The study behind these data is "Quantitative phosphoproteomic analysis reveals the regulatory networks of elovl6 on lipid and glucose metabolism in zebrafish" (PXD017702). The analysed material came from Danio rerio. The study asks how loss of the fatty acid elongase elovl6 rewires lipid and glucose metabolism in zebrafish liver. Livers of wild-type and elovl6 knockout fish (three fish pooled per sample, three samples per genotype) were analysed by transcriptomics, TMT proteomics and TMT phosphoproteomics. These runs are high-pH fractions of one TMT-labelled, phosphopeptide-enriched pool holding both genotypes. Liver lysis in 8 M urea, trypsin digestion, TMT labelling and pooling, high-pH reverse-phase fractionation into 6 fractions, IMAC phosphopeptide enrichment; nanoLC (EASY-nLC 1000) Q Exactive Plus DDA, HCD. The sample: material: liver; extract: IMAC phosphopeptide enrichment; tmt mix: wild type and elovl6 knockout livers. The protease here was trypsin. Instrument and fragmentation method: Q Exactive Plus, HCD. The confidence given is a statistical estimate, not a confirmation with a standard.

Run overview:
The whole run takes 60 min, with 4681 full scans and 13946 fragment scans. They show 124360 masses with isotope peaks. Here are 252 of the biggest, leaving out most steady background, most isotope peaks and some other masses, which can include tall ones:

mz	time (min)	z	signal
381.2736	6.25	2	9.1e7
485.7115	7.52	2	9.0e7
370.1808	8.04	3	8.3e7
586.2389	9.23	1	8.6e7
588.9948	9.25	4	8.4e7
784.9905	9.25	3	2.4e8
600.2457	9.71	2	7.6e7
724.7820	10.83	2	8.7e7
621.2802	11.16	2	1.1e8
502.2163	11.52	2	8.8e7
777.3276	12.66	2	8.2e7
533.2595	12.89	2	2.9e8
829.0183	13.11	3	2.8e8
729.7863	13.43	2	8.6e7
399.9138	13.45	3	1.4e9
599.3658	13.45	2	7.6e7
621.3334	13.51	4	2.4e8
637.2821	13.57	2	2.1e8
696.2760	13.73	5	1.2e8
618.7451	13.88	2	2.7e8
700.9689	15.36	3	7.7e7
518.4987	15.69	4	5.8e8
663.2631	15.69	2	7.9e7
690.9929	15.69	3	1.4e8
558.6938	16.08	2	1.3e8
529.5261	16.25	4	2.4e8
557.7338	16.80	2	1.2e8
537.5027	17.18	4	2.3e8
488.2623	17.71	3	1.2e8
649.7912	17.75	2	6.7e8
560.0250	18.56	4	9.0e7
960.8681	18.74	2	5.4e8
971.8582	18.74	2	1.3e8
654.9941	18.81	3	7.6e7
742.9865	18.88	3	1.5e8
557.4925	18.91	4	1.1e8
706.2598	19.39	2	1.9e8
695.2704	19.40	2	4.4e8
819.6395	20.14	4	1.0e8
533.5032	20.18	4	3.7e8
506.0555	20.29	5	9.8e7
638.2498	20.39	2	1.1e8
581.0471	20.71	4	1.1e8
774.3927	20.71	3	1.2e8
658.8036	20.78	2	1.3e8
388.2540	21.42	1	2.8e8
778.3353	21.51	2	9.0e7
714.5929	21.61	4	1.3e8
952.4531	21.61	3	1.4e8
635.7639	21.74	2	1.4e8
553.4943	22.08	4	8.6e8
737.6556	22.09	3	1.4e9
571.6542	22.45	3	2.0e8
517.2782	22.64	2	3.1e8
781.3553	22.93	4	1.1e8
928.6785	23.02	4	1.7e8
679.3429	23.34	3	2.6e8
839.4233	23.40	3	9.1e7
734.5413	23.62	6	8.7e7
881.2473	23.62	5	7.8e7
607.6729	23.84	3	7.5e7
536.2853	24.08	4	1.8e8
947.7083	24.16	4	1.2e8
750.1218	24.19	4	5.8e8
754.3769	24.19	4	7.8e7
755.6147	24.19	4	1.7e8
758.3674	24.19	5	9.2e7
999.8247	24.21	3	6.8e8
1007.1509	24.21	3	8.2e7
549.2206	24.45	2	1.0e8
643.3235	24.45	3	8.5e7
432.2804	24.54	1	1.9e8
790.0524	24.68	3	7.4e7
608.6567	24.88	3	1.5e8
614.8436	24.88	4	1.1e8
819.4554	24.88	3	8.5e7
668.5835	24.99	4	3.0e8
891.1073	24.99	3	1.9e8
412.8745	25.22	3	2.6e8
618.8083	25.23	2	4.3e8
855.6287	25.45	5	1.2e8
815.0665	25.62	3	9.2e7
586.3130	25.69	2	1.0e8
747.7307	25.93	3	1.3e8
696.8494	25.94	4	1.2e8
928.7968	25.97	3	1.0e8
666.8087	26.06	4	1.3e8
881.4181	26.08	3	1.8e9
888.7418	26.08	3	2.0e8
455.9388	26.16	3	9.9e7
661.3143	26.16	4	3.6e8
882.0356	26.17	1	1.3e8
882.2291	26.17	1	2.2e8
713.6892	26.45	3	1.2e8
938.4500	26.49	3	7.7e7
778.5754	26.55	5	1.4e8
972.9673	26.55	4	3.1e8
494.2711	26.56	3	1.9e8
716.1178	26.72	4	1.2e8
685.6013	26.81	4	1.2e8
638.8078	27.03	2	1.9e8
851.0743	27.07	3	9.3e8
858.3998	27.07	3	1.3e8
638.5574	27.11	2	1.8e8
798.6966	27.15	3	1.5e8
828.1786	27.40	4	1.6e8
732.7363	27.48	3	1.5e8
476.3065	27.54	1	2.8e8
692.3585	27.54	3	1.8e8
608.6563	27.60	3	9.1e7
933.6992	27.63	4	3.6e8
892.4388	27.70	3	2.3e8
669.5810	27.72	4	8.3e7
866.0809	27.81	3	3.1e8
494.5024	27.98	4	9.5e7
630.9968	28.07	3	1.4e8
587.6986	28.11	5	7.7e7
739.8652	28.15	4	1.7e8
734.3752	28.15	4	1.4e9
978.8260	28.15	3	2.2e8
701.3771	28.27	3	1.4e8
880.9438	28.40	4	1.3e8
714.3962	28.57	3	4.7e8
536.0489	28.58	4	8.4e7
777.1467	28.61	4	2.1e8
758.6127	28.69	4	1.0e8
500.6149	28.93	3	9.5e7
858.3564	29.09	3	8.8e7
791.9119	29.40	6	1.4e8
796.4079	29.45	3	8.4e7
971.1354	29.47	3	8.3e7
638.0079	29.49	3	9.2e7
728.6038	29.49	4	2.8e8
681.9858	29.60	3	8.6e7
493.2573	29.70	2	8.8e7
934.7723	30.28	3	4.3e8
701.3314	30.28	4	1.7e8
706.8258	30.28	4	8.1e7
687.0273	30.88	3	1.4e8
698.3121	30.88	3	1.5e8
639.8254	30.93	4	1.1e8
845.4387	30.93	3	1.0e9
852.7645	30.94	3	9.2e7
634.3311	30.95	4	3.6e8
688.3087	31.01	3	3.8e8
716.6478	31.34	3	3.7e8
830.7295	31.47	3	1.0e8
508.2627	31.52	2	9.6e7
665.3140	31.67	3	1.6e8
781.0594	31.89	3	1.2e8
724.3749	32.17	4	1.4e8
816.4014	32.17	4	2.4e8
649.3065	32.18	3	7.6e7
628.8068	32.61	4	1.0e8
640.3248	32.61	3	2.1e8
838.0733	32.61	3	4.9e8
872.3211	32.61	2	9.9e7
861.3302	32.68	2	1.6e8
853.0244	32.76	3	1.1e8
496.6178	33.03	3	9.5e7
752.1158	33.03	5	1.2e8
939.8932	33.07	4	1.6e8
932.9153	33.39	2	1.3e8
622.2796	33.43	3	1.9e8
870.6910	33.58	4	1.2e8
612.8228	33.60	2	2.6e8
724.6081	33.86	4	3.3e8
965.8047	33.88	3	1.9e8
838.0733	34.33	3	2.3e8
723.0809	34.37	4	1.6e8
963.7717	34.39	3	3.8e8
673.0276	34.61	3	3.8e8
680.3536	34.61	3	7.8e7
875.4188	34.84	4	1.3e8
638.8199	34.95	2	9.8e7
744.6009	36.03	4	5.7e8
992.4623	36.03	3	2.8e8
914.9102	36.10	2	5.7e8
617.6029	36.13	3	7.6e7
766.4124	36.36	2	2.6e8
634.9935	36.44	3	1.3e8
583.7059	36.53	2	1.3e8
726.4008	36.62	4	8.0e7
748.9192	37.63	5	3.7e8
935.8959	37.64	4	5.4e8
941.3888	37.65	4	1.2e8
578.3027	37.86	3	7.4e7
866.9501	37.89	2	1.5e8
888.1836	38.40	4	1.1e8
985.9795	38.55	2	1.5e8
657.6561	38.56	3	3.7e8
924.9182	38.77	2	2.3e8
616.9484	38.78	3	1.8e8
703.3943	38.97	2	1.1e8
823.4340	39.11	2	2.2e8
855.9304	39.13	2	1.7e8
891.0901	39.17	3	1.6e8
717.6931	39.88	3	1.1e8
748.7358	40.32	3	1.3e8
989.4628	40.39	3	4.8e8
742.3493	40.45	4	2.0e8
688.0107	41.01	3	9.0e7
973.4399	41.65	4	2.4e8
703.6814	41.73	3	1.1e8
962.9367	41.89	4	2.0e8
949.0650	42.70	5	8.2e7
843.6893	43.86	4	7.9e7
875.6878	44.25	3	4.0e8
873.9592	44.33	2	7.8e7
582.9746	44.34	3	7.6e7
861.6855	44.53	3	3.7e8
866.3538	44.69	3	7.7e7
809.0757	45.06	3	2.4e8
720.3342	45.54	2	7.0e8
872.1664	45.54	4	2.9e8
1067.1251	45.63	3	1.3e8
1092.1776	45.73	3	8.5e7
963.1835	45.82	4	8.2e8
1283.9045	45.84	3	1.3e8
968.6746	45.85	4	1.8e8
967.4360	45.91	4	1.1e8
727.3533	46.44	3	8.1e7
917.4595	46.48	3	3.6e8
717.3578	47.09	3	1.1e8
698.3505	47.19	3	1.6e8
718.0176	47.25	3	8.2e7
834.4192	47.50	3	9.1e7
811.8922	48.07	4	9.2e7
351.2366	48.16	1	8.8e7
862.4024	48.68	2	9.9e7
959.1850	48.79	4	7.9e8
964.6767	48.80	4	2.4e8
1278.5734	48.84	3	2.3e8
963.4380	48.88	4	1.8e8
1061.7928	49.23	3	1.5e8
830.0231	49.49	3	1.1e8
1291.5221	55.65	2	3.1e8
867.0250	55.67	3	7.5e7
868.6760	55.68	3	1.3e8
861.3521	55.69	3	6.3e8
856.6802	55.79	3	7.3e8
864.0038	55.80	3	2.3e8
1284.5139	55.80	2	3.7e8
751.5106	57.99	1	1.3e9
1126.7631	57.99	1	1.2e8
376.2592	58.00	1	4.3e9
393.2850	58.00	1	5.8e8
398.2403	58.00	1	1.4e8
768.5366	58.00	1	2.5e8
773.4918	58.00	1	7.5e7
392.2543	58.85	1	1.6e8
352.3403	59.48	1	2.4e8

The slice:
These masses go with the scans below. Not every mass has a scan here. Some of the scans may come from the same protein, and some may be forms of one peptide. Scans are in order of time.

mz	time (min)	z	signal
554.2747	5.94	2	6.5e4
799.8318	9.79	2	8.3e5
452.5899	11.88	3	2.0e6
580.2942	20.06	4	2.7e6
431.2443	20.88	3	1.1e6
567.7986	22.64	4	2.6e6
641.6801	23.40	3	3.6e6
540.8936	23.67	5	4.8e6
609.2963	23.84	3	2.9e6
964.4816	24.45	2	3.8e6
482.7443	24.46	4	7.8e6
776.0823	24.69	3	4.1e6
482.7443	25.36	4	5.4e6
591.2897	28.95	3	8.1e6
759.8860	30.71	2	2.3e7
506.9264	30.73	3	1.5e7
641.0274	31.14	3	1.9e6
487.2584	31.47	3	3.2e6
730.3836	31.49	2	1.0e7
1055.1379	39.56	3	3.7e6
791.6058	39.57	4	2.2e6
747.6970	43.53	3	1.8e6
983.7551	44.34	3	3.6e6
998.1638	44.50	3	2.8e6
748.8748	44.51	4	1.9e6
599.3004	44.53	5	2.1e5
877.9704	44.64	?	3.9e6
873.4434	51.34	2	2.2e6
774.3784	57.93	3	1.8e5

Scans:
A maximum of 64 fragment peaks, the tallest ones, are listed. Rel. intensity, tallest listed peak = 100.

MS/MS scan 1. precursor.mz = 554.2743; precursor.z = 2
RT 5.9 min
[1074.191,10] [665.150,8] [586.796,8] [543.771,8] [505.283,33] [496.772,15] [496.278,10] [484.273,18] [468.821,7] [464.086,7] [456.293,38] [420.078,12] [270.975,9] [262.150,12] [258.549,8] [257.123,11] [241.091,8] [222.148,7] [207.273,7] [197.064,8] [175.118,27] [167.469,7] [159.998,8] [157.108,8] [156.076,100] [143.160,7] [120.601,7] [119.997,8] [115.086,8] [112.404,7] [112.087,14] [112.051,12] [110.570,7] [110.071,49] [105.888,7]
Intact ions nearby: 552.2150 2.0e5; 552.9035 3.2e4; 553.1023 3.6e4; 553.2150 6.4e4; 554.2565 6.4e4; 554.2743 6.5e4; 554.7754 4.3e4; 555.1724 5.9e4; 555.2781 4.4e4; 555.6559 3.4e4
Best hit: unknown

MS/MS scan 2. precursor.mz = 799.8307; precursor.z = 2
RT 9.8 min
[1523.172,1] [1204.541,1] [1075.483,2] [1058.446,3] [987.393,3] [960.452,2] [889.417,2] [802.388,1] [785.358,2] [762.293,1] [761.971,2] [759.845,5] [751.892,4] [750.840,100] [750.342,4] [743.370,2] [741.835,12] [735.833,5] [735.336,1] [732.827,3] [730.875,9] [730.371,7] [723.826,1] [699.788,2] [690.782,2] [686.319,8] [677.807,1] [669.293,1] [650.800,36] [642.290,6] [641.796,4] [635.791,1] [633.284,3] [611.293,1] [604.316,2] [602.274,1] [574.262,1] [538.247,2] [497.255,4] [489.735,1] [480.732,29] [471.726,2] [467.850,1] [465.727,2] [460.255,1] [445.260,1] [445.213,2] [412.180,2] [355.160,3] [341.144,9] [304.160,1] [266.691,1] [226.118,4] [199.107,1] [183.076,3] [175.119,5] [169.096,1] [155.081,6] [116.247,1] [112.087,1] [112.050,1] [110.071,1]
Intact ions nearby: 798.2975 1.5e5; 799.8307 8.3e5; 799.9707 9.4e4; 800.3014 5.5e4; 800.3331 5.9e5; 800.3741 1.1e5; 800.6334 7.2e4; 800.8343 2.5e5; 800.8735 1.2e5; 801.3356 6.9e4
Best hit: [Acetyl]-SAPGADASGSSGS[Phospho]NRR
Chance of being right: 0.50
Alternative assignments: [Acetyl]-SAPGADASGSS[Phospho]GSNRR [0.25]; [Acetyl]-SAPGADASGS[Phospho]SGSNRR [0.20]; [Acetyl]-SAPGADAS[Phospho]GSSGSNRR [0.05]
Ions assigned for the leading candidate: Imm-R-NH3 at 112.087, int PG at 155.081, int AP at 169.096, y1 at 175.119, b2-H2O at 183.076, int APG at 226.118, int PGAD at 341.144, b4 at 355.160, int PGADA at 412.180, y9-H3PO4^2 at 445.213, y3 at 445.260, y10-H3PO4^2 at 480.732, y11-H3PO4^2 at 538.247, y13-H3PO4^2 at 602.274, y14-H3PO4^2 at 650.800, y15-H3PO4^2 at 686.319, y14-H2O^2 at 690.782, y14^2 at 699.788, p-H3PO4^2 at 750.840, y8-H3PO4 at 802.388, y9-H3PO4 at 889.417, y10-H3PO4 at 960.452, b12 at 987.393, y10 at 1058.446, y11-H3PO4 at 1075.483

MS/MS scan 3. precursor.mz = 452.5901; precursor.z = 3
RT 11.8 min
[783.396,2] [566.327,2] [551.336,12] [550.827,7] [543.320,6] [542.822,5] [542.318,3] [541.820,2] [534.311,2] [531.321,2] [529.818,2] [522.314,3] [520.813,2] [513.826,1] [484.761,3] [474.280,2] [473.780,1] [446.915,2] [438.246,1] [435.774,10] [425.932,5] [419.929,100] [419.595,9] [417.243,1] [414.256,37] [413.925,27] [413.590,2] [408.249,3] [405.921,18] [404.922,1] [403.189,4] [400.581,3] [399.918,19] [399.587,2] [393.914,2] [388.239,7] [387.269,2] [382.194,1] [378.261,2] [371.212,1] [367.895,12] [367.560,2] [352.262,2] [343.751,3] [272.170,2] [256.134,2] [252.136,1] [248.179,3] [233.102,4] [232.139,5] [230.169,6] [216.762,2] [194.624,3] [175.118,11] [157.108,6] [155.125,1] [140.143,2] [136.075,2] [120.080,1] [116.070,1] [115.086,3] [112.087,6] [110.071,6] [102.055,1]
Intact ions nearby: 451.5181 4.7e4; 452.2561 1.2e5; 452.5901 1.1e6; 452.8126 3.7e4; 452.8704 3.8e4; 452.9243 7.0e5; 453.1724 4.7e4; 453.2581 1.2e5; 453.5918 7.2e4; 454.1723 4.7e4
Best hit: [TMT6plex]-VK[TMT6plex]S[Phospho]DRGR
Chance of being right: 0.75
Alternative assignments: none in contention
Ions assigned: Imm-R-NH3 at 112.087, y1-H2O at 157.108, y1 at 175.118, y3^2 at 194.624, cleaved tag at 230.169, y2 at 232.139, y4^2 at 252.136, b2^2 at 343.751, y3-NH3 at 371.212, b3-H3PO4^2 at 378.261, y3 at 388.239, p-H3PO4^3 at 419.929, b4-H3PO4^2 at 435.774, p-NH3^3 at 446.915, b4^2 at 484.761, b5-H3PO4^2 at 513.826

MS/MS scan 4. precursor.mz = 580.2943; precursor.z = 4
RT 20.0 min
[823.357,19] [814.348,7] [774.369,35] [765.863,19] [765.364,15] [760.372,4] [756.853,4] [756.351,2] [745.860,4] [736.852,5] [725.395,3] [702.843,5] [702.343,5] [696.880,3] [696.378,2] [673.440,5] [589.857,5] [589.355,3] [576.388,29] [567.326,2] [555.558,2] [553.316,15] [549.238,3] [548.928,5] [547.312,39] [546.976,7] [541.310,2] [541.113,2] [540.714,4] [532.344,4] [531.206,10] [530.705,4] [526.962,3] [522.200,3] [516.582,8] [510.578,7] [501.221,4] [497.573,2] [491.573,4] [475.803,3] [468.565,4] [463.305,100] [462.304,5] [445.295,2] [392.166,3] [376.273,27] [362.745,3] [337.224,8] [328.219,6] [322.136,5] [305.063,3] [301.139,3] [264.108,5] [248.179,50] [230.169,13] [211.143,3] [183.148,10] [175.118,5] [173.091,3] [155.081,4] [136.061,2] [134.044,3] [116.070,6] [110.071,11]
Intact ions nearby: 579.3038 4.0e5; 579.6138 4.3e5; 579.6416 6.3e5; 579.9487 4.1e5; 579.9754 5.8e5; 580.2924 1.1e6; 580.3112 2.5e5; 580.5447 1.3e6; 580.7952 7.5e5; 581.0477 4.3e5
Best hit: [TMT6plex]-SHGQHNIS[Phospho]TTESGPLSK[TMT6plex]
Chance of being right: 0.35
Alternative assignments: [TMT6plex]-SHGQHNISTT[Phospho]ESGPLSK[TMT6plex] [0.20]; [TMT6plex]-SHGQHNIST[Phospho]TESGPLSK[TMT6plex] [0.15]; [TMT6plex]-S[Phospho]HGQHNISTTESGPLSK[TMT6plex] [0.10]
Ions assigned for the leading candidate: Imm-H at 110.071, int GP at 155.081, int PL-CO at 183.148, int PL at 211.143, cleaved tag at 230.169, y4-H2O^2 at 328.219, y4^2 at 337.224, y1 at 376.273, y2-H2O at 445.295, y2 at 463.305, b11^3 at 501.221, b13^3 at 549.238, y3 at 576.388, y4 at 673.440, b11-H3PO4^2 at 702.343, b11-H3PO4^2 isotope at 702.843, b12-H3PO4^2 at 745.860, b13-H3PO4^2 at 774.369, b13-H2O^2 at 814.348, b13^2 at 823.357

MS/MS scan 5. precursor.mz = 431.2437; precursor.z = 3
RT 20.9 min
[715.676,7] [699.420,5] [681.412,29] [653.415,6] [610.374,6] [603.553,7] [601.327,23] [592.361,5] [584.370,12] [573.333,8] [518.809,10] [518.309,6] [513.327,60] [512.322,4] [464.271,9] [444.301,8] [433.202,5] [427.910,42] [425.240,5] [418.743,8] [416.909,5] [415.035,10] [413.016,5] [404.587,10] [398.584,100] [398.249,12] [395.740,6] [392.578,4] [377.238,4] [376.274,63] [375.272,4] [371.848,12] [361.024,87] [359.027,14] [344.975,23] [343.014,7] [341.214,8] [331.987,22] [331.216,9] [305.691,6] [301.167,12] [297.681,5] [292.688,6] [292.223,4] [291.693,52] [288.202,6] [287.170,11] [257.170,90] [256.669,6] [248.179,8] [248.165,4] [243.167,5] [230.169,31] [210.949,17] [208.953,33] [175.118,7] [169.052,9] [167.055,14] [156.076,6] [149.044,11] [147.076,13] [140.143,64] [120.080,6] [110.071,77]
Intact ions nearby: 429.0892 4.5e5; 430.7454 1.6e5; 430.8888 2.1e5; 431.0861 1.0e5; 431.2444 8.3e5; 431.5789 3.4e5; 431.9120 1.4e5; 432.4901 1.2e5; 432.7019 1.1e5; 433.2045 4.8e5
Best hit: [TMT6plex]-TLS[Phospho]PAHK[TMT6plex]
Chance of being right: 0.99
Alternative assignments: none in contention
Ions assigned: Imm-H at 110.071, cleaved tag at 230.169, y2^2 at 257.170, y3^2 at 292.688, b1 at 331.216, y4^2 at 341.214, y1 at 376.274, p-H3PO4^3 at 398.584, p-H2O^3 at 425.240, b2 at 444.301, y2 at 513.327, y3 at 584.370, b4-H3PO4 at 610.374

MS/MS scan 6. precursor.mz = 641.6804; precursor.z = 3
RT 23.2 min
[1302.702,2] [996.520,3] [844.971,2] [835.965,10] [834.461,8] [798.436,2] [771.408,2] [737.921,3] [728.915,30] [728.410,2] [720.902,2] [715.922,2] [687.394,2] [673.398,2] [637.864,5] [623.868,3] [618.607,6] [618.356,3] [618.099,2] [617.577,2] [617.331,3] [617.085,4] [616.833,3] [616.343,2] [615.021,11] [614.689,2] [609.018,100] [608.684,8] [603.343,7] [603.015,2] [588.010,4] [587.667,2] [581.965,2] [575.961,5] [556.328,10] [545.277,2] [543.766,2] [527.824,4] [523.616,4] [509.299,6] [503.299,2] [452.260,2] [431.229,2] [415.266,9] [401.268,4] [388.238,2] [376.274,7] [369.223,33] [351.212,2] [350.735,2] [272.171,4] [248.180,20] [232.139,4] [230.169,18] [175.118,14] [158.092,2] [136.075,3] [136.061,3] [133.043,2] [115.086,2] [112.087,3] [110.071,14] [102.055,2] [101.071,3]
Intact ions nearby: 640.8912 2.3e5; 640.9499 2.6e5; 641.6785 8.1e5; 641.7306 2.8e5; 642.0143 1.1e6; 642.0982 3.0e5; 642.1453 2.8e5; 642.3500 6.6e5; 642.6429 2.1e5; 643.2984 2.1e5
Best hit: [TMT6plex]-NQK[TMT6plex]PQGYVT[Phospho]PPR
Chance of being right: 0.99
Alternative assignments: none in contention
Ions assigned: Imm-Q at 101.071, Imm-R-NH3 at 112.087, Imm-Y at 136.075, y1-NH3 at 158.092, y1 at 175.118, cleaved tag at 230.169, y2 at 272.171, y3-H2O at 351.212, y3 at 369.223, b3^2 at 415.266, y4-H3PO4 at 452.260, b5^2 at 527.824, b6^2 at 556.328, p-H3PO4^3 at 609.018, b7^2 at 637.864, b8^2 at 687.394, b9-H3PO4^2 at 728.915, y7-H3PO4 at 771.408, y9-H3PO4 at 996.520

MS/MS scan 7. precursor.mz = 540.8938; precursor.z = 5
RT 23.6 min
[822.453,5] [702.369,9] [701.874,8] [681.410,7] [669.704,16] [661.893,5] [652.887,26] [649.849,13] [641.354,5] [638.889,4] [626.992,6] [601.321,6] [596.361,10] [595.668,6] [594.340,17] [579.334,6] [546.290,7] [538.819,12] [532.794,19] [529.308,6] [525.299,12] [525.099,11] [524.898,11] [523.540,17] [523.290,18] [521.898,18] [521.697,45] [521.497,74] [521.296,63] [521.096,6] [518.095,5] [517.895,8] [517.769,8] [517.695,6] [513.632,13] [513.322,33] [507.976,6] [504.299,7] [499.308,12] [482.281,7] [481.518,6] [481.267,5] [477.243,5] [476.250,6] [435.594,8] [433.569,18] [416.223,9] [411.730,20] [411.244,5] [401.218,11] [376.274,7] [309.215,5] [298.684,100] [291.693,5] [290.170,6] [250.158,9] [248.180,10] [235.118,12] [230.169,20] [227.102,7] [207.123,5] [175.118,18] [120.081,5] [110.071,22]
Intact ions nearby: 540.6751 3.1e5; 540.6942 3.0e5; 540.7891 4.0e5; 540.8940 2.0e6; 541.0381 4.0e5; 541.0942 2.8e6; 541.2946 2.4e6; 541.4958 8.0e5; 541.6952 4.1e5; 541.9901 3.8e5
Best hit: [TMT6plex]-TLS[Phospho]PAHK[TMT6plex]EPHLEPEPPARR
Chance of being right: 0.75
Alternative assignments: [TMT6plex]-T[Phospho]LSPAHK[TMT6plex]EPHLEPEPPARR [0.25]
Ions assigned for the leading candidate: Imm-H at 110.071, y1 at 175.118, int PH-CO at 207.123, int EP at 227.102, cleaved tag at 230.169, int PH at 235.118, y4^2 at 250.158, y5-NH3^2 at 290.170, y5^2 at 298.684, y10^3 at 401.218, y7^2 at 411.730, y11^3 at 433.569, y8^2 at 476.250, int EPHL at 477.243, y4-NH3 at 482.281, y4 at 499.308, b3-H3PO4 at 513.322, p-H3PO4^5 at 521.296, p-H3PO4^5 isotope at 521.497, p-H3PO4^5 2nd isotope at 521.697, p-H3PO4^5 3rd isotope at 521.898, y9^2 at 532.794, b10^3 at 546.290, y5-NH3 at 579.334, y13^3 at 595.668, y5 at 596.361, y10^2 at 601.321, b12^3 at 626.992, y14^3 at 641.354, y11^2 at 649.849, b8-H3PO4^2 at 652.887, b5-H3PO4 at 681.410, b8^2 at 701.874, b14^3 at 702.369, y7 at 822.453

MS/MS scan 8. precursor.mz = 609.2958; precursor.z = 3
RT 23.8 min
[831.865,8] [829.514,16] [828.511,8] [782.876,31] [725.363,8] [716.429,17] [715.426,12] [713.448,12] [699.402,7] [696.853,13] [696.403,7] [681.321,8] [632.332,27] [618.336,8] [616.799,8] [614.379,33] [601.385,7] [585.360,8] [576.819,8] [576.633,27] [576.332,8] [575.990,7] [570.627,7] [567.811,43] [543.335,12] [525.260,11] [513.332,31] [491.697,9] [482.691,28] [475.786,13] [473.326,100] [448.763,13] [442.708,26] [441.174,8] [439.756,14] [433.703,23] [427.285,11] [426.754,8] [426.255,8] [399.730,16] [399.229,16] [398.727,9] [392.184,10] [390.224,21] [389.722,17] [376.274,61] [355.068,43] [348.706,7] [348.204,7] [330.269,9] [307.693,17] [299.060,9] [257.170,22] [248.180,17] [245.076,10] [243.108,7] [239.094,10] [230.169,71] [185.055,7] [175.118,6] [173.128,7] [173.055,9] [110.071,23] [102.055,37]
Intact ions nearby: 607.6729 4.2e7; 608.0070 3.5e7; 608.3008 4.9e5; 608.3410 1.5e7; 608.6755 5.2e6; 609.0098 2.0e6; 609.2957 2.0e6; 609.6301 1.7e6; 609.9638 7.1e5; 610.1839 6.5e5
Best hit: [TMT6plex]-S[Phospho]HSMETMVTHK[TMT6plex]
Chance of being right: 0.70
Alternative assignments: [TMT6plex]-SHS[Phospho]METMVTHK[TMT6plex] [0.25]
Ions assigned for the leading candidate: Imm-E at 102.055, Imm-H at 110.071, cleaved tag at 230.169, y2^2 at 257.170, y3^2 at 307.693, y1 at 376.274, b5-H3PO4^2 at 392.184, b5^2 at 441.174, b6-H3PO4^2 at 442.708, b6-H2O^2 at 482.691, b6^2 at 491.697, y2 at 513.332, p-H3PO4^3 at 576.633, y3 at 614.379, y4 at 713.448

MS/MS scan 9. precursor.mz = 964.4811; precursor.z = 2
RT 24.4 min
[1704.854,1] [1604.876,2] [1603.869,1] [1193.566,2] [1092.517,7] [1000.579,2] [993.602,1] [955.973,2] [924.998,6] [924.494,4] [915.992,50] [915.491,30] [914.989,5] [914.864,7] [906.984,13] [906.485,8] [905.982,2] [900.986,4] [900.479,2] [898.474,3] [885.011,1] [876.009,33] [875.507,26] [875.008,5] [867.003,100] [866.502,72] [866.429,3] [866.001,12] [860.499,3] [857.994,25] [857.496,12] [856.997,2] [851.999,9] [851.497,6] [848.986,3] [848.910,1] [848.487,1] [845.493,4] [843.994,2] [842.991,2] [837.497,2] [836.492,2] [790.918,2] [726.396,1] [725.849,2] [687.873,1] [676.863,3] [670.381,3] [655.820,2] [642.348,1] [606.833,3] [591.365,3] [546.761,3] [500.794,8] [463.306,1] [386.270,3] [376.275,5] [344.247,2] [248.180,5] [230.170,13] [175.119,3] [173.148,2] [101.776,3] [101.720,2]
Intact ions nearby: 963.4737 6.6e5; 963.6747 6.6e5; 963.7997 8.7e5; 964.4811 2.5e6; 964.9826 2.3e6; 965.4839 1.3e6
Best hit: [TMT6plex]-RQS[Phospho]SS[Phospho]RFNLSK[TMT6plex]
Chance of being right: 0.50
Alternative assignments: [TMT6plex]-RQSS[Phospho]S[Phospho]RFNLSK[TMT6plex] [0.35]
Ions assigned for the leading candidate: cleaved tag at 230.170, y1 at 376.275, b1 at 386.270, y2 at 463.306, b4-H3PO4 at 670.381, y5 at 837.497, p-H3PO4^2 at 915.491, p-H3PO4^2 isotope at 915.992, p-NH3^2 at 955.973, y6 at 993.602

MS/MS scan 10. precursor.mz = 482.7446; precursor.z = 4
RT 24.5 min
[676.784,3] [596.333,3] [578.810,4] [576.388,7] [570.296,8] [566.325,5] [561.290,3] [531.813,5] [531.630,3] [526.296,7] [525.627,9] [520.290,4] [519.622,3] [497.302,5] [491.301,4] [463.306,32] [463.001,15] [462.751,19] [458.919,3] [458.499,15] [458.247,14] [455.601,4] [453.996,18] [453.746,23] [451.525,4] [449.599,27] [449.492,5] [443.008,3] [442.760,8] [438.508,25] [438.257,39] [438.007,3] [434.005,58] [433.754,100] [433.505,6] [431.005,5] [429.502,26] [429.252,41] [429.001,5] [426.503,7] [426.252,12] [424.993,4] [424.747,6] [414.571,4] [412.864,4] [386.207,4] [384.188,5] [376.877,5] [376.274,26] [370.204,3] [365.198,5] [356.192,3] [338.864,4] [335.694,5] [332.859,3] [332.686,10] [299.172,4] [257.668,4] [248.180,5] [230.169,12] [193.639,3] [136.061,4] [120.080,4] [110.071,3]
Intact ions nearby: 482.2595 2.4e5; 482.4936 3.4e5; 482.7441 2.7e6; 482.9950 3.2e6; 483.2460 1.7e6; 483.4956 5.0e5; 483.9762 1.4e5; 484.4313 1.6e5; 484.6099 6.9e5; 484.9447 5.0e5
Best hit: [TMT6plex]-RQSS[Phospho]S[Phospho]RFNLSK[TMT6plex]
Chance of being right: 0.70
Alternative assignments: [TMT6plex]-RQS[Phospho]SS[Phospho]RFNLSK[TMT6plex] [0.25]
Ions assigned for the leading candidate: Imm-F at 120.080, b1^2 at 193.639, cleaved tag at 230.169, b2^2 at 257.668, b4-H3PO4^2 at 335.694, y1 at 376.274, b8^3 at 451.525, p-H3PO4^4 at 458.247, p-H3PO4^4 isotope at 458.499, y2 at 463.306, y6^2 at 497.302, y7-H3PO4^2 at 531.813, y3 at 576.388, b8^2 at 676.784

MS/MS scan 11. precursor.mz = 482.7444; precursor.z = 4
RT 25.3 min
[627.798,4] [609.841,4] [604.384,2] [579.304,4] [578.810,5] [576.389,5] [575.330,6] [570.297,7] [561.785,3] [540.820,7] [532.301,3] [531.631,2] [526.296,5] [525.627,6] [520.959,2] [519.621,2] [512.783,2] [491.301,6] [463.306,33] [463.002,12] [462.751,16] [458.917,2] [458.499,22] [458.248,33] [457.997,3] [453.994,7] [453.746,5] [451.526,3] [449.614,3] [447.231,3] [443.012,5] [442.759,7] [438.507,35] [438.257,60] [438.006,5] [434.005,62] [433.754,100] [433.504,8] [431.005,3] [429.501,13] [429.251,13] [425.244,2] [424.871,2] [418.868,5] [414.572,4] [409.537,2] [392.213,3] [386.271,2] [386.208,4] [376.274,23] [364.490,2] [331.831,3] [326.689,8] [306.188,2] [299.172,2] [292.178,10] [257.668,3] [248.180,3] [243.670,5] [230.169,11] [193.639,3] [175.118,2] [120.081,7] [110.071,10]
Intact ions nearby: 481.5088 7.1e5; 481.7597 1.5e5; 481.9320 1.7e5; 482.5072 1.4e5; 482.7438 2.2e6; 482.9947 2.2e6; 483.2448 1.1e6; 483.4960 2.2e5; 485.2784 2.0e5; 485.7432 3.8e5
Best hit: [TMT6plex]-RQS[Phospho]S[Phospho]SRFNLSK[TMT6plex]
Chance of being right: 0.60
Alternative assignments: [TMT6plex]-RQS[Phospho]SS[Phospho]RFNLSK[TMT6plex] [0.40]
Ions assigned for the leading candidate: Imm-F at 120.081, b1^2 at 193.639, cleaved tag at 230.169, b2^2 at 257.668, b3-H3PO4^2 at 292.178, b6^3 at 364.490, y1 at 376.274, b1 at 386.271, b8^3 at 451.526, p-H3PO4^4 at 458.248, p-H3PO4^4 isotope at 458.499, y2 at 463.306, y7-NH3^2 at 532.301, y7^2 at 540.820, y8-H3PO4^2 at 575.330, y3 at 576.389, b8-H3PO4^2 at 627.798

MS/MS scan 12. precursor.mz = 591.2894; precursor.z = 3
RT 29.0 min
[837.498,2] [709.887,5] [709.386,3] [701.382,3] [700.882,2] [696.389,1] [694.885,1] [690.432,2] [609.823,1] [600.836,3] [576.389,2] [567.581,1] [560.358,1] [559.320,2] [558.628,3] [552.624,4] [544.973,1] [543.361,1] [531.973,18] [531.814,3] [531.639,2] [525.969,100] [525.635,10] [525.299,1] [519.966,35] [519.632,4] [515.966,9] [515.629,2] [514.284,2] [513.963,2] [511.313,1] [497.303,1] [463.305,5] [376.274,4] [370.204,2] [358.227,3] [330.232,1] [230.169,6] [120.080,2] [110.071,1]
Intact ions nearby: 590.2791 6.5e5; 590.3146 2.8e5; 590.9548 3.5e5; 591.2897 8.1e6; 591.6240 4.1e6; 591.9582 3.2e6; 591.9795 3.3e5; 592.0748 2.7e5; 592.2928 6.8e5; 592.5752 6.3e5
Best hit: [TMT6plex]-QS[Phospho]SS[Phospho]RFNLSK[TMT6plex]
Chance of being right: 0.45
Alternative assignments: [TMT6plex]-QSS[Phospho]S[Phospho]RFNLSK[TMT6plex] [0.40]
Ions assigned for the leading candidate: Imm-F at 120.080, cleaved tag at 230.169, a1 at 330.232, b1 at 358.227, y1 at 376.274, y2 at 463.305, y6^2 at 497.303, b3-H3PO4 at 514.284, y7-H3PO4^2 at 531.814, p-H3PO4^3 at 558.628, y3 at 576.389, y4 at 690.432, y5 at 837.498

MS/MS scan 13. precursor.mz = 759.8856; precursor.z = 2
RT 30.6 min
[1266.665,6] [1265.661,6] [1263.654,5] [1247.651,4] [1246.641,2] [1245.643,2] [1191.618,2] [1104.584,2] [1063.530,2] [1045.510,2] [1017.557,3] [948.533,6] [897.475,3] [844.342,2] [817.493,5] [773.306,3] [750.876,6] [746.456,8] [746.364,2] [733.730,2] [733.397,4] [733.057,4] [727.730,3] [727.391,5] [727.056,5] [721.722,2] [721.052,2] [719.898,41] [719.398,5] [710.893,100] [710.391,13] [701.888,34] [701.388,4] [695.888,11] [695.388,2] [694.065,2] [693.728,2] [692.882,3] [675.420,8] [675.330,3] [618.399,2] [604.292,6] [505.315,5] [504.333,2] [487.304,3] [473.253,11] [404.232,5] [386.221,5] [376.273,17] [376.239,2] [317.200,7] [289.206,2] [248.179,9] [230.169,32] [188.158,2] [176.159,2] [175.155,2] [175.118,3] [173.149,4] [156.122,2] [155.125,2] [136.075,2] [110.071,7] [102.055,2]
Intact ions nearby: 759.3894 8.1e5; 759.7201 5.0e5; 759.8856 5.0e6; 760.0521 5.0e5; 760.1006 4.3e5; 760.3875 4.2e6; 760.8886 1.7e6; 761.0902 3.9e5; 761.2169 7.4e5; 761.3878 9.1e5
Best hit: [TMT6plex]-SSS[Phospho]MAAGLEK[TMT6plex]
Chance of being right: 0.95
Alternative assignments: none in contention
Ions assigned: Imm-E at 102.055, cleaved tag at 230.169, a1 at 289.206, b1 at 317.200, a2 at 376.239, y1 at 376.273, b2-H2O at 386.221, b2 at 404.232, b3-H3PO4 at 473.253, y2-H2O at 487.304, y2 at 505.315, b4-H3PO4 at 604.292, y3 at 618.399, b5-H3PO4 at 675.330, y4 at 675.420, p-H3PO4^2 at 710.893, b6-H3PO4 at 746.364, y5 at 746.456, p-H2O^2 at 750.876, b5 at 773.306, y6 at 817.493, b6 at 844.342, y7 at 948.533, y8-H3PO4 at 1017.557, b9-H3PO4 at 1045.510, y9-H3PO4 at 1104.584

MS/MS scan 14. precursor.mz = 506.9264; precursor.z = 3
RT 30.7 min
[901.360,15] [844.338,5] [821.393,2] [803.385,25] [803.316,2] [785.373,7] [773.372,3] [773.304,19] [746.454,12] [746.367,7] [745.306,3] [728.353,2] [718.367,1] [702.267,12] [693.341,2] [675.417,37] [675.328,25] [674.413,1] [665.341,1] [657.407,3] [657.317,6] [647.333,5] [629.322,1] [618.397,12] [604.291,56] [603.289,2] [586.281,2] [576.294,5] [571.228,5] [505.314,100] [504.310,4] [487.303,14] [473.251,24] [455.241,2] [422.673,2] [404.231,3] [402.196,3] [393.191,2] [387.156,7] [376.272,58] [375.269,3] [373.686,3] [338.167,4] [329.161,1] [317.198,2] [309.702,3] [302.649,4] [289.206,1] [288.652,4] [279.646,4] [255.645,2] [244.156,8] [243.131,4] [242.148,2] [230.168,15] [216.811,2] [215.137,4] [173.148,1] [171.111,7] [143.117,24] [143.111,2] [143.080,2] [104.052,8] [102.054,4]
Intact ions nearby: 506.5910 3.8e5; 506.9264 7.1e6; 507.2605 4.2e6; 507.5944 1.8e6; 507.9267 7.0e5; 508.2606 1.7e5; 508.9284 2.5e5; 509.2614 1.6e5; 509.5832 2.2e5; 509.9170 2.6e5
Same neutral mass as scan 13, in a different charge state and at about the same time. Recurring here: scan 13's b2, b5, b6, y1, y2, y3, y4 and y5.
Best hit: [TMT6plex]-SSS[Phospho]MAAGLEK[TMT6plex]
Chance of being right: 0.95
Alternative assignments: [TMT6plex]-SS[Phospho]SMAAGLEK[TMT6plex] [0.05]
Ions assigned for the leading candidate: Imm-E at 102.054, Imm-M at 104.052, int AA at 143.080, int GL-CO at 143.117, int GL at 171.111, int LE-CO at 215.137, cleaved tag at 230.168, int AGL at 242.148, int LE at 243.131, y2-H2O^2 at 244.156, a1 at 289.206, y3^2 at 309.702, b1 at 317.198, y1 at 376.272, b2 at 404.231, b3-H3PO4 at 473.251, y2-H2O at 487.303, y2 at 505.314, b3 at 571.228, b4-H3PO4 at 604.291, y3 at 618.397, y4-H2O at 657.407, b5-H3PO4 at 675.328, y4 at 675.417, b4 at 702.267, a5 at 745.306, b6-H3PO4 at 746.367, y5 at 746.454, b5 at 773.304, b7-H3PO4 at 803.385, b6 at 844.338, b7 at 901.360

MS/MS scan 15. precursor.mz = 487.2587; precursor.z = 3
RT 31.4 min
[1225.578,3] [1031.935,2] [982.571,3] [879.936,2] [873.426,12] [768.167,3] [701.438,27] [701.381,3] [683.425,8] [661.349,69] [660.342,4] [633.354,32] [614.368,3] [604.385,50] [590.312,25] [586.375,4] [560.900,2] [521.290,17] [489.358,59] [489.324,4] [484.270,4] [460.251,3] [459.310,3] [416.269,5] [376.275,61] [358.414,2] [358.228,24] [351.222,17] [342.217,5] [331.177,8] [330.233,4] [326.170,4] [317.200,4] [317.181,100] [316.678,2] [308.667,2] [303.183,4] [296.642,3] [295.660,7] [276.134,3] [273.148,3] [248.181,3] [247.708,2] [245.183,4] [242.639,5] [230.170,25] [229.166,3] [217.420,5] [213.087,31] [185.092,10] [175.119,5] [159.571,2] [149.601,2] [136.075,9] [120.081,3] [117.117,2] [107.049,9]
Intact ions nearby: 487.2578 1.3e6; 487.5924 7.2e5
Best hit: [TMT6plex]-QYS[Phospho]APDLK[TMT6plex]
Chance of being right: 0.99
Alternative assignments: none in contention
Ions assigned: Imm-Y at 136.075, int PD-CO at 185.092, int PD at 213.087, cleaved tag at 230.170, y2^2 at 245.183, int PDL at 326.170, a1 at 330.233, y4-H2O^2 at 342.217, y4^2 at 351.222, b1 at 358.228, y1 at 376.275, y2 at 489.358, b2 at 521.290, y3-H2O at 586.375, b3-H3PO4 at 590.312, y3 at 604.385, b4-H3PO4 at 661.349, y4-H2O at 683.425, y4 at 701.438, b6-H3PO4 at 873.426

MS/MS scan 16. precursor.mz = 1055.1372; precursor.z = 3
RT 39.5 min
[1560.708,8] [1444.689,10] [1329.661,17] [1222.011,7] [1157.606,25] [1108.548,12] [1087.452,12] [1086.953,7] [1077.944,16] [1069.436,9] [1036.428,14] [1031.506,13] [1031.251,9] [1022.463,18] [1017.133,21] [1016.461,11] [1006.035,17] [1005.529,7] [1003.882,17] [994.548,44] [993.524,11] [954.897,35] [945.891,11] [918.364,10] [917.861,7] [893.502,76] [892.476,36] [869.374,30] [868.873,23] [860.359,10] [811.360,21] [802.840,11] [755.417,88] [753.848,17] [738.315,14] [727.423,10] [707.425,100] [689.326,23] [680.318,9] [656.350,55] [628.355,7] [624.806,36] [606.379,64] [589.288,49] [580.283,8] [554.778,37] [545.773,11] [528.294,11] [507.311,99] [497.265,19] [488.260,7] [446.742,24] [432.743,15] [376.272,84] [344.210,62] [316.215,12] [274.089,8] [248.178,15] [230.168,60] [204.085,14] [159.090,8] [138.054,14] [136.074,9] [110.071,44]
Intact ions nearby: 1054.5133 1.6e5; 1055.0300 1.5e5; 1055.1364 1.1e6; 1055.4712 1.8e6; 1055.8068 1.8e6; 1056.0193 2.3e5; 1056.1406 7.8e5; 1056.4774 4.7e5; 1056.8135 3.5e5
Best hit: [TMT6plex]-NPSQVHTDS[Phospho]AEEDDGDYTWTVMK[TMT6plex]
Chance of being right: 0.99
Alternative assignments: none in contention
Ions assigned: Imm-H at 110.071, Imm-Y at 136.074, Imm-W at 159.090, cleaved tag at 230.168, a1 at 316.215, b1 at 344.210, y1 at 376.272, b6^2 at 446.742, b7-H2O^2 at 488.260, b7^2 at 497.265, y2 at 507.311, b3 at 528.294, b8-H2O^2 at 545.773, b8^2 at 554.778, b9-H3PO4^2 at 589.288, y3 at 606.379, b10-H3PO4^2 at 624.806, a4 at 628.355, b4 at 656.350, b11-H3PO4^2 at 689.326, y4 at 707.425, a5 at 727.423, b11^2 at 738.315, b12-H3PO4^2 at 753.848, b5 at 755.417, b12^2 at 802.840, b13-H3PO4^2 at 811.360, b14-H3PO4^2 at 868.873, b14-H3PO4^2 isotope at 869.374, b6 at 892.476, y5 at 893.502, b14^2 at 917.861, b14^2 isotope at 918.364, b16-H3PO4^2 at 954.897, b7 at 993.524, y6 at 994.548, b16^2 at 1003.882, p-H3PO4^3 at 1022.463, b17-H3PO4^2 at 1036.428, b18-H3PO4^2 at 1086.953, b18-H3PO4^2 isotope at 1087.452, b8 at 1108.548, y7 at 1157.606, y9 at 1329.661, y10 at 1444.689

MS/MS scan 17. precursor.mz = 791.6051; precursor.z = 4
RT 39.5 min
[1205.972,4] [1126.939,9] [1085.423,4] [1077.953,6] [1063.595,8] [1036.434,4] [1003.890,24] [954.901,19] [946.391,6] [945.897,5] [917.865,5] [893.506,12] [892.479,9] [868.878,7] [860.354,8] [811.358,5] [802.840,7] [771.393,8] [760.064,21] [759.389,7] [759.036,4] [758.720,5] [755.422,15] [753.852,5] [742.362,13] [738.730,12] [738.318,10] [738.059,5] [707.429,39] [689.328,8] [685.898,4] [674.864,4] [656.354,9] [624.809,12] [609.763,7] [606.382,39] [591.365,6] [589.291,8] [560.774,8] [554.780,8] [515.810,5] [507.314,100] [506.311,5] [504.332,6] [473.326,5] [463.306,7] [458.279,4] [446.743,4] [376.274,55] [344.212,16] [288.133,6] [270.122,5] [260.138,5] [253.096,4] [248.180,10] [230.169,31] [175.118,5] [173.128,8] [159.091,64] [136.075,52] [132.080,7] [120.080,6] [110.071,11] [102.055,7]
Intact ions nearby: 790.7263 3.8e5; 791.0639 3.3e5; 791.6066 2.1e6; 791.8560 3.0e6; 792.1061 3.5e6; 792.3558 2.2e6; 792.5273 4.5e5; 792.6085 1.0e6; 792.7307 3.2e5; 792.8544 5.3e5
Same neutral mass as scan 16, in a different charge state and at about the same time. Recurring here: scan 16's b12^2, b14^2, b16^2, y1, y2, y3, y4 and y5.
Best hit: [TMT6plex]-NPSQVHTDS[Phospho]AEEDDGDYTWTVMK[TMT6plex]
Chance of being right: 0.90
Alternative assignments: [TMT6plex]-NPSQVHT[Phospho]DSAEEDDGDYTWTVMK[TMT6plex] [0.05]
Ions assigned for the leading candidate: Imm-E at 102.055, Imm-H at 110.071, Imm-Y at 136.075, Imm-W at 159.091, cleaved tag at 230.169, int TW-CO at 260.138, int TW-H2O at 270.122, int TW at 288.133, b1 at 344.212, y1 at 376.274, b6^2 at 446.743, y2 at 507.314, b8^2 at 554.780, b9-H3PO4^2 at 589.291, y3 at 606.382, b10-H3PO4^2 at 624.809, b4 at 656.354, b11-H3PO4^2 at 689.328, y4 at 707.429, b11^2 at 738.318, b12-H3PO4^2 at 753.852, b5 at 755.422, b12^2 at 802.840, b13-H3PO4^2 at 811.358, b13^2 at 860.354, b14-H3PO4^2 at 868.878, b6 at 892.479, y5 at 893.506, b14^2 at 917.865, b16-H3PO4^2 at 954.901, b16^2 at 1003.890, b17-H3PO4^2 at 1036.434, b17^2 at 1085.423, b18-H2O^2 at 1126.939

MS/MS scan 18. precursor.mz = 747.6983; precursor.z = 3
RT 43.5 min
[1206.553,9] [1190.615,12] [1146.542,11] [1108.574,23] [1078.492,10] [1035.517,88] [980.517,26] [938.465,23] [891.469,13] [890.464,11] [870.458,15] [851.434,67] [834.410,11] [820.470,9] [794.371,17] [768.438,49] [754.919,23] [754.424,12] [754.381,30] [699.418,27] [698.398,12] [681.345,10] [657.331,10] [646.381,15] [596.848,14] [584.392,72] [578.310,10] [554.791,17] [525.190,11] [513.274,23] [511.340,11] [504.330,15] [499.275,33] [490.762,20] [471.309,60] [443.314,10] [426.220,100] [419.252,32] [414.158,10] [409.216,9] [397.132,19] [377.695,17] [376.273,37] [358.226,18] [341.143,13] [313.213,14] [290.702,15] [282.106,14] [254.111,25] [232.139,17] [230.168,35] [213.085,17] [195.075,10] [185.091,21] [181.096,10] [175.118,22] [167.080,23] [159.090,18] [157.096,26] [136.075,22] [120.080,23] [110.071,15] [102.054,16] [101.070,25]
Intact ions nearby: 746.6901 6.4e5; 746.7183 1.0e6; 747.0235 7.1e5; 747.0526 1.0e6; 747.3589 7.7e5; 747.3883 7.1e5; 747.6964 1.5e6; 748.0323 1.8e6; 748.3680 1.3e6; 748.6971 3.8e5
Best hit: [TMT6plex]-GALLDS[Phospho]PDQPSPPTFYAR
Chance of being right: 0.99
Alternative assignments: none in contention
Ions assigned: Imm-Q at 101.070, Imm-F at 120.080, Imm-Y at 136.075, int PS-CO at 157.096, int PS-H2O at 167.080, y1 at 175.118, int PS at 185.091, int PD at 213.085, cleaved tag at 230.168, int PDQ at 341.143, b2 at 358.226, y6^2 at 377.695, y3 at 409.216, y7^2 at 426.220, a3 at 443.314, b3 at 471.309, b4 at 584.392, y5 at 657.331, b5 at 699.418, y6 at 754.381, b6-H3PO4 at 768.438, y7-NH3 at 834.410, y7 at 851.434, y8 at 938.465, b8-H3PO4 at 980.517, y9 at 1035.517, b8 at 1078.492, b9-H3PO4 at 1108.574, y10-NH3 at 1146.542, b9 at 1206.553

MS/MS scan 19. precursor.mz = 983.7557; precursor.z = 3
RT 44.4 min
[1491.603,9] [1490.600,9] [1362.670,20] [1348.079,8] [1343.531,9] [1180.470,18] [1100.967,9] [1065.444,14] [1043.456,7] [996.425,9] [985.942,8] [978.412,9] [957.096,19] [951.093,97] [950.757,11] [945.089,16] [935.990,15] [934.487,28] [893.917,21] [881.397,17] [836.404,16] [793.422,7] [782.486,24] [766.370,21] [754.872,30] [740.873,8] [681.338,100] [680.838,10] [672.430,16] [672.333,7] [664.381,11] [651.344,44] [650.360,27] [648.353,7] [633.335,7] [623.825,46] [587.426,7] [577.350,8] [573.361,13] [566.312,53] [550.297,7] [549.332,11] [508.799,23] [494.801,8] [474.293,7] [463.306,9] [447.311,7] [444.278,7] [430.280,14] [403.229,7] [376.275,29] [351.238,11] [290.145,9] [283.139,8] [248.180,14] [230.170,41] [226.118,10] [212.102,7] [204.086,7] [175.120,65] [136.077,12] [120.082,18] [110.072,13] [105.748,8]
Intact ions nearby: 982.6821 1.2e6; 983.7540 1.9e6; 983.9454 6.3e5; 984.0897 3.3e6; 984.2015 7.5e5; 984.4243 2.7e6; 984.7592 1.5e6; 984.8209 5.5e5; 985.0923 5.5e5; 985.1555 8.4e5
Best hit: [TMT6plex]-K[TMT6plex]NWEDDDFYDS[Phospho]DDDTFLDR
Chance of being right: 0.99
Alternative assignments: none in contention
Ions assigned: Imm-F at 120.082, Imm-Y at 136.077, y1 at 175.120, cleaved tag at 230.170, y2 at 290.145, b2^2 at 351.238, y3 at 403.229, b3^2 at 444.278, b4^2 at 508.799, y4 at 550.297, b5^2 at 566.312, b1 at 587.426, b6^2 at 623.825, y5-H2O at 633.335, y5 at 651.344, b7-H2O^2 at 672.333, b7^2 at 681.338, b8^2 at 754.872, y6 at 766.370, b9^2 at 836.404, y7 at 881.397, b10^2 at 893.917, p-H3PO4^3 at 951.093, y8-H2O at 978.412, b12-H3PO4^2 at 985.942, y8 at 996.425, b13-H3PO4^2 at 1043.456, y9-H3PO4 at 1065.444, b14-H3PO4^2 at 1100.967, y10-H3PO4 at 1180.470, y11-H3PO4 at 1343.531, y12-H3PO4 at 1490.600, y12-H3PO4 isotope at 1491.603

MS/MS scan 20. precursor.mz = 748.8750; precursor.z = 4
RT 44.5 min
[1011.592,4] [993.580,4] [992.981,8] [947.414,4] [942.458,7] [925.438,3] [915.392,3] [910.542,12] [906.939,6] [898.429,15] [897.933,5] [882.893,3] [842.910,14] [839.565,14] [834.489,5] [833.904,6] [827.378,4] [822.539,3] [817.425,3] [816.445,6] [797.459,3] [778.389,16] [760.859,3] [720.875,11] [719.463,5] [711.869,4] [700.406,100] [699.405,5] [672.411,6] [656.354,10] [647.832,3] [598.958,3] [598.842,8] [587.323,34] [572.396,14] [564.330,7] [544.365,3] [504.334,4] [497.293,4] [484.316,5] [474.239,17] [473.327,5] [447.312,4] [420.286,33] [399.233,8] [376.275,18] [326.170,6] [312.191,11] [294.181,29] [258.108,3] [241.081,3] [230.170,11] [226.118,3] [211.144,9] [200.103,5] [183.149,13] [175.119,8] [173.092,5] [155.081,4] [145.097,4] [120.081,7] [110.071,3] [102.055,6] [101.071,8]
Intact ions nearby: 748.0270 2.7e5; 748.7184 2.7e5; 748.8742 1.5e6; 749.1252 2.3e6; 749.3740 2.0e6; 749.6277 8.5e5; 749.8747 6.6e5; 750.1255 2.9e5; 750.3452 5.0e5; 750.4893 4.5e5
Best hit: [TMT6plex]-EDLLPLTAQEDEDS[Phospho]C[Carbamidomethyl]GAPPLK[TMT6plex]R
Chance of being right: 0.99
Alternative assignments: none in contention
Ions assigned: Imm-Q at 101.071, Imm-E at 102.055, int TA-CO at 145.097, int TA-H2O at 155.081, int TA at 173.092, y1 at 175.119, int LP-CO at 183.149, int AQ at 200.103, int LP at 211.144, int GAP at 226.118, cleaved tag at 230.170, int QE at 258.108, int PLT-H2O at 294.181, int PLT at 312.191, y5^2 at 420.286, b2 at 474.239, y7^2 at 484.316, y8^2 at 564.330, b3 at 587.323, y9-H3PO4^2 at 598.842, y9^2 at 647.832, y10-H3PO4^2 at 656.354, a4 at 672.411, b4 at 700.406, y11-H3PO4^2 at 720.875, y11-H2O^2 at 760.859, y12-H3PO4^2 at 778.389, b5 at 797.459, y5-NH3 at 822.539, y12^2 at 827.378, y5 at 839.565, y13-H3PO4^2 at 842.910, y13-H2O^2 at 882.893, y14-H3PO4^2 at 906.939, b6 at 910.542, y15-H3PO4^2 at 942.458, y14-NH3^2 at 947.414, y16-H3PO4^2 at 992.981, b7-H2O at 993.580, b7 at 1011.592

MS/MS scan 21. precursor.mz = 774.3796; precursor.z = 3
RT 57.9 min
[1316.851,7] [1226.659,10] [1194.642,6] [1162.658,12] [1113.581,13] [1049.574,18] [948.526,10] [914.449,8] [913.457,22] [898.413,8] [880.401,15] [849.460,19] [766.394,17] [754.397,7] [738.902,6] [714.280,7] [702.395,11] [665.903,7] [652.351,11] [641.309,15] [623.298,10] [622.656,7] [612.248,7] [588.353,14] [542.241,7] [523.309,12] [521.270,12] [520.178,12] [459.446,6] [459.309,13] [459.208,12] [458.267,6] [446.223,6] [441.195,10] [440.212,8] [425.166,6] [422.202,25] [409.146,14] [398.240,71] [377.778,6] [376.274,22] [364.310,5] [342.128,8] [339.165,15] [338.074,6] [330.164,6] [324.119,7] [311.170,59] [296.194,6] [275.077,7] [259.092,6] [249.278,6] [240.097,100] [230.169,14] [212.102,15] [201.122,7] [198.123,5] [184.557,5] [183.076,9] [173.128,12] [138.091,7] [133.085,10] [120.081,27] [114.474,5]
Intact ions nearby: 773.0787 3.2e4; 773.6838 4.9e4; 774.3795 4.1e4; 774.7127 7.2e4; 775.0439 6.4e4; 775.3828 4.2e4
Best hit: [Acetyl]-AS[Phospho]GVTVEETVLTVFNEM[Oxidation]K[TMT6plex]
Chance of being right: 0.99
Alternative assignments: none in contention
Ions assigned: Imm-F at 120.081, b2-H3PO4 at 183.076, cleaved tag at 230.169, b3-H3PO4 at 240.097, int TVE at 330.164, b3 at 338.074, b4-H3PO4 at 339.165, y1 at 376.274, b5-H3PO4 at 440.212, int TVEE at 459.208, y2-CH4SO at 459.309, b5-H2O at 520.178, y2 at 523.309, y3-CH4SO at 588.353, y3 at 652.351, y4-CH4SO at 702.395, y4 at 766.394, y5-CH4SO at 849.460, b9-H3PO4 at 898.413, y5 at 913.457, y6-CH4SO at 948.526, y7-CH4SO at 1049.574, y7 at 1113.581, y8-CH4SO at 1162.658, y8 at 1226.659

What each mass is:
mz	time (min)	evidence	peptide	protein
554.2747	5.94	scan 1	unknown	-
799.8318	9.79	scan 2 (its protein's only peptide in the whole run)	[Acetyl]-SAPGADASGSSGS[Phospho]NRR (site uncertain)	vamp3 (rests on one peptide)
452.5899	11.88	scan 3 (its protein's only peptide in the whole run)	[TMT6plex]-VK[TMT6plex]S[Phospho]DRGR (uncertain)	srsf6a, if the peptide is right (rests on one peptide)
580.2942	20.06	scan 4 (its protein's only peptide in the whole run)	[TMT6plex]-SHGQHNIS[Phospho]TTESGPLSK[TMT6plex] (only a guess)	rnf213b, if the peptide is right (rests on one peptide)
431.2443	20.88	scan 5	[TMT6plex]-TLS[Phospho]PAHK[TMT6plex]	brd8b
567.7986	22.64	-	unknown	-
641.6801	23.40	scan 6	[TMT6plex]-NQK[TMT6plex]PQGYVT[Phospho]PPR	si:ch73-375g18.1
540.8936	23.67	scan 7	[TMT6plex]-TLS[Phospho]PAHK[TMT6plex]EPHLEPEPPARR (site uncertain)	brd8b
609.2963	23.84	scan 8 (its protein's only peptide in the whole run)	[TMT6plex]-S[Phospho]HSMETMVTHK[TMT6plex] (site uncertain)	rap1gap2a (rests on one peptide)
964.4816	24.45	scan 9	[TMT6plex]-RQS[Phospho]SS[Phospho]RFNLSK[TMT6plex] (site uncertain)	ppp2r5d
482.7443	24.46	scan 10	[TMT6plex]-RQSS[Phospho]S[Phospho]RFNLSK[TMT6plex] (site uncertain)	ppp2r5d
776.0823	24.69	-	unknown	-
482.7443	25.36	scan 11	[TMT6plex]-RQS[Phospho]S[Phospho]SRFNLSK[TMT6plex] (site uncertain)	ppp2r5d
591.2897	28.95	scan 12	[TMT6plex]-QS[Phospho]SS[Phospho]RFNLSK[TMT6plex] (site uncertain)	ppp2r5d
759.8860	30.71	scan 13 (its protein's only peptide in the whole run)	[TMT6plex]-SSS[Phospho]MAAGLEK[TMT6plex]	baiap2a (rests on one peptide)
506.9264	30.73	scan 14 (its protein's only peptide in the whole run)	[TMT6plex]-SSS[Phospho]MAAGLEK[TMT6plex] (site uncertain)	baiap2a (rests on one peptide)
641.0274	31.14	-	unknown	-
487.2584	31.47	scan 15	[TMT6plex]-QYS[Phospho]APDLK[TMT6plex]	si:ch73-375g18.1
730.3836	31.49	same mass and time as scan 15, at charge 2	[TMT6plex]-QYS[Phospho]APDLK[TMT6plex]	si:ch73-375g18.1
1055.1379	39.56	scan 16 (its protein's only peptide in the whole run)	[TMT6plex]-NPSQVHTDS[Phospho]AEEDDGDYTWTVMK[TMT6plex]	epsti1 (rests on one peptide)
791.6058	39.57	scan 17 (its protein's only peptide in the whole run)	[TMT6plex]-NPSQVHTDS[Phospho]AEEDDGDYTWTVMK[TMT6plex] (site uncertain)	epsti1 (rests on one peptide)
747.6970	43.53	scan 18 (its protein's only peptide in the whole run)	[TMT6plex]-GALLDS[Phospho]PDQPSPPTFYAR	wu:fb55g09 (rests on one peptide)
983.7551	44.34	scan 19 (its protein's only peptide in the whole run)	[TMT6plex]-K[TMT6plex]NWEDDDFYDS[Phospho]DDDTFLDR	slc4a1ap (rests on one peptide)
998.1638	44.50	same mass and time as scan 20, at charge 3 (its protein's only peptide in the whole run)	[TMT6plex]-EDLLPLTAQEDEDS[Phospho]C[Carbamidomethyl]GAPPLK[TMT6plex]R	bcl7ba (rests on one peptide)
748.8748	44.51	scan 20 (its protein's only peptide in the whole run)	[TMT6plex]-EDLLPLTAQEDEDS[Phospho]C[Carbamidomethyl]GAPPLK[TMT6plex]R	bcl7ba (rests on one peptide)
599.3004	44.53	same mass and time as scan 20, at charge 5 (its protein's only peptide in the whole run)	[TMT6plex]-EDLLPLTAQEDEDS[Phospho]C[Carbamidomethyl]GAPPLK[TMT6plex]R	bcl7ba (rests on one peptide)
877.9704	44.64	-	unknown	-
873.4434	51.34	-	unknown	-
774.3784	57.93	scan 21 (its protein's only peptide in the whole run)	[Acetyl]-AS[Phospho]GVTVEETVLTVFNEM[Oxidation]K[TMT6plex]	cfl1 (rests on one peptide)

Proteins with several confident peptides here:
- Scans 5 and 7: 2 peptides of Bromodomain-containing protein 8 (brd8b, A0AB13AA18). These scans cover residues 800-818 of its 864 residues.
- Scans 6 and 15: 2 peptides of Kinesin-like protein KIF1C (si:ch73-375g18.1, A0AC58IMS7). These scans cover residues 1146-1157 and 1161-1168 of its 1174 residues.
- Scans 9, 10, 11 and 12: 2 peptides of Serine/threonine protein phosphatase 2A regulatory subunit (ppp2r5d, Q6NWX4). These scans cover residues 73-83 of its 601 residues.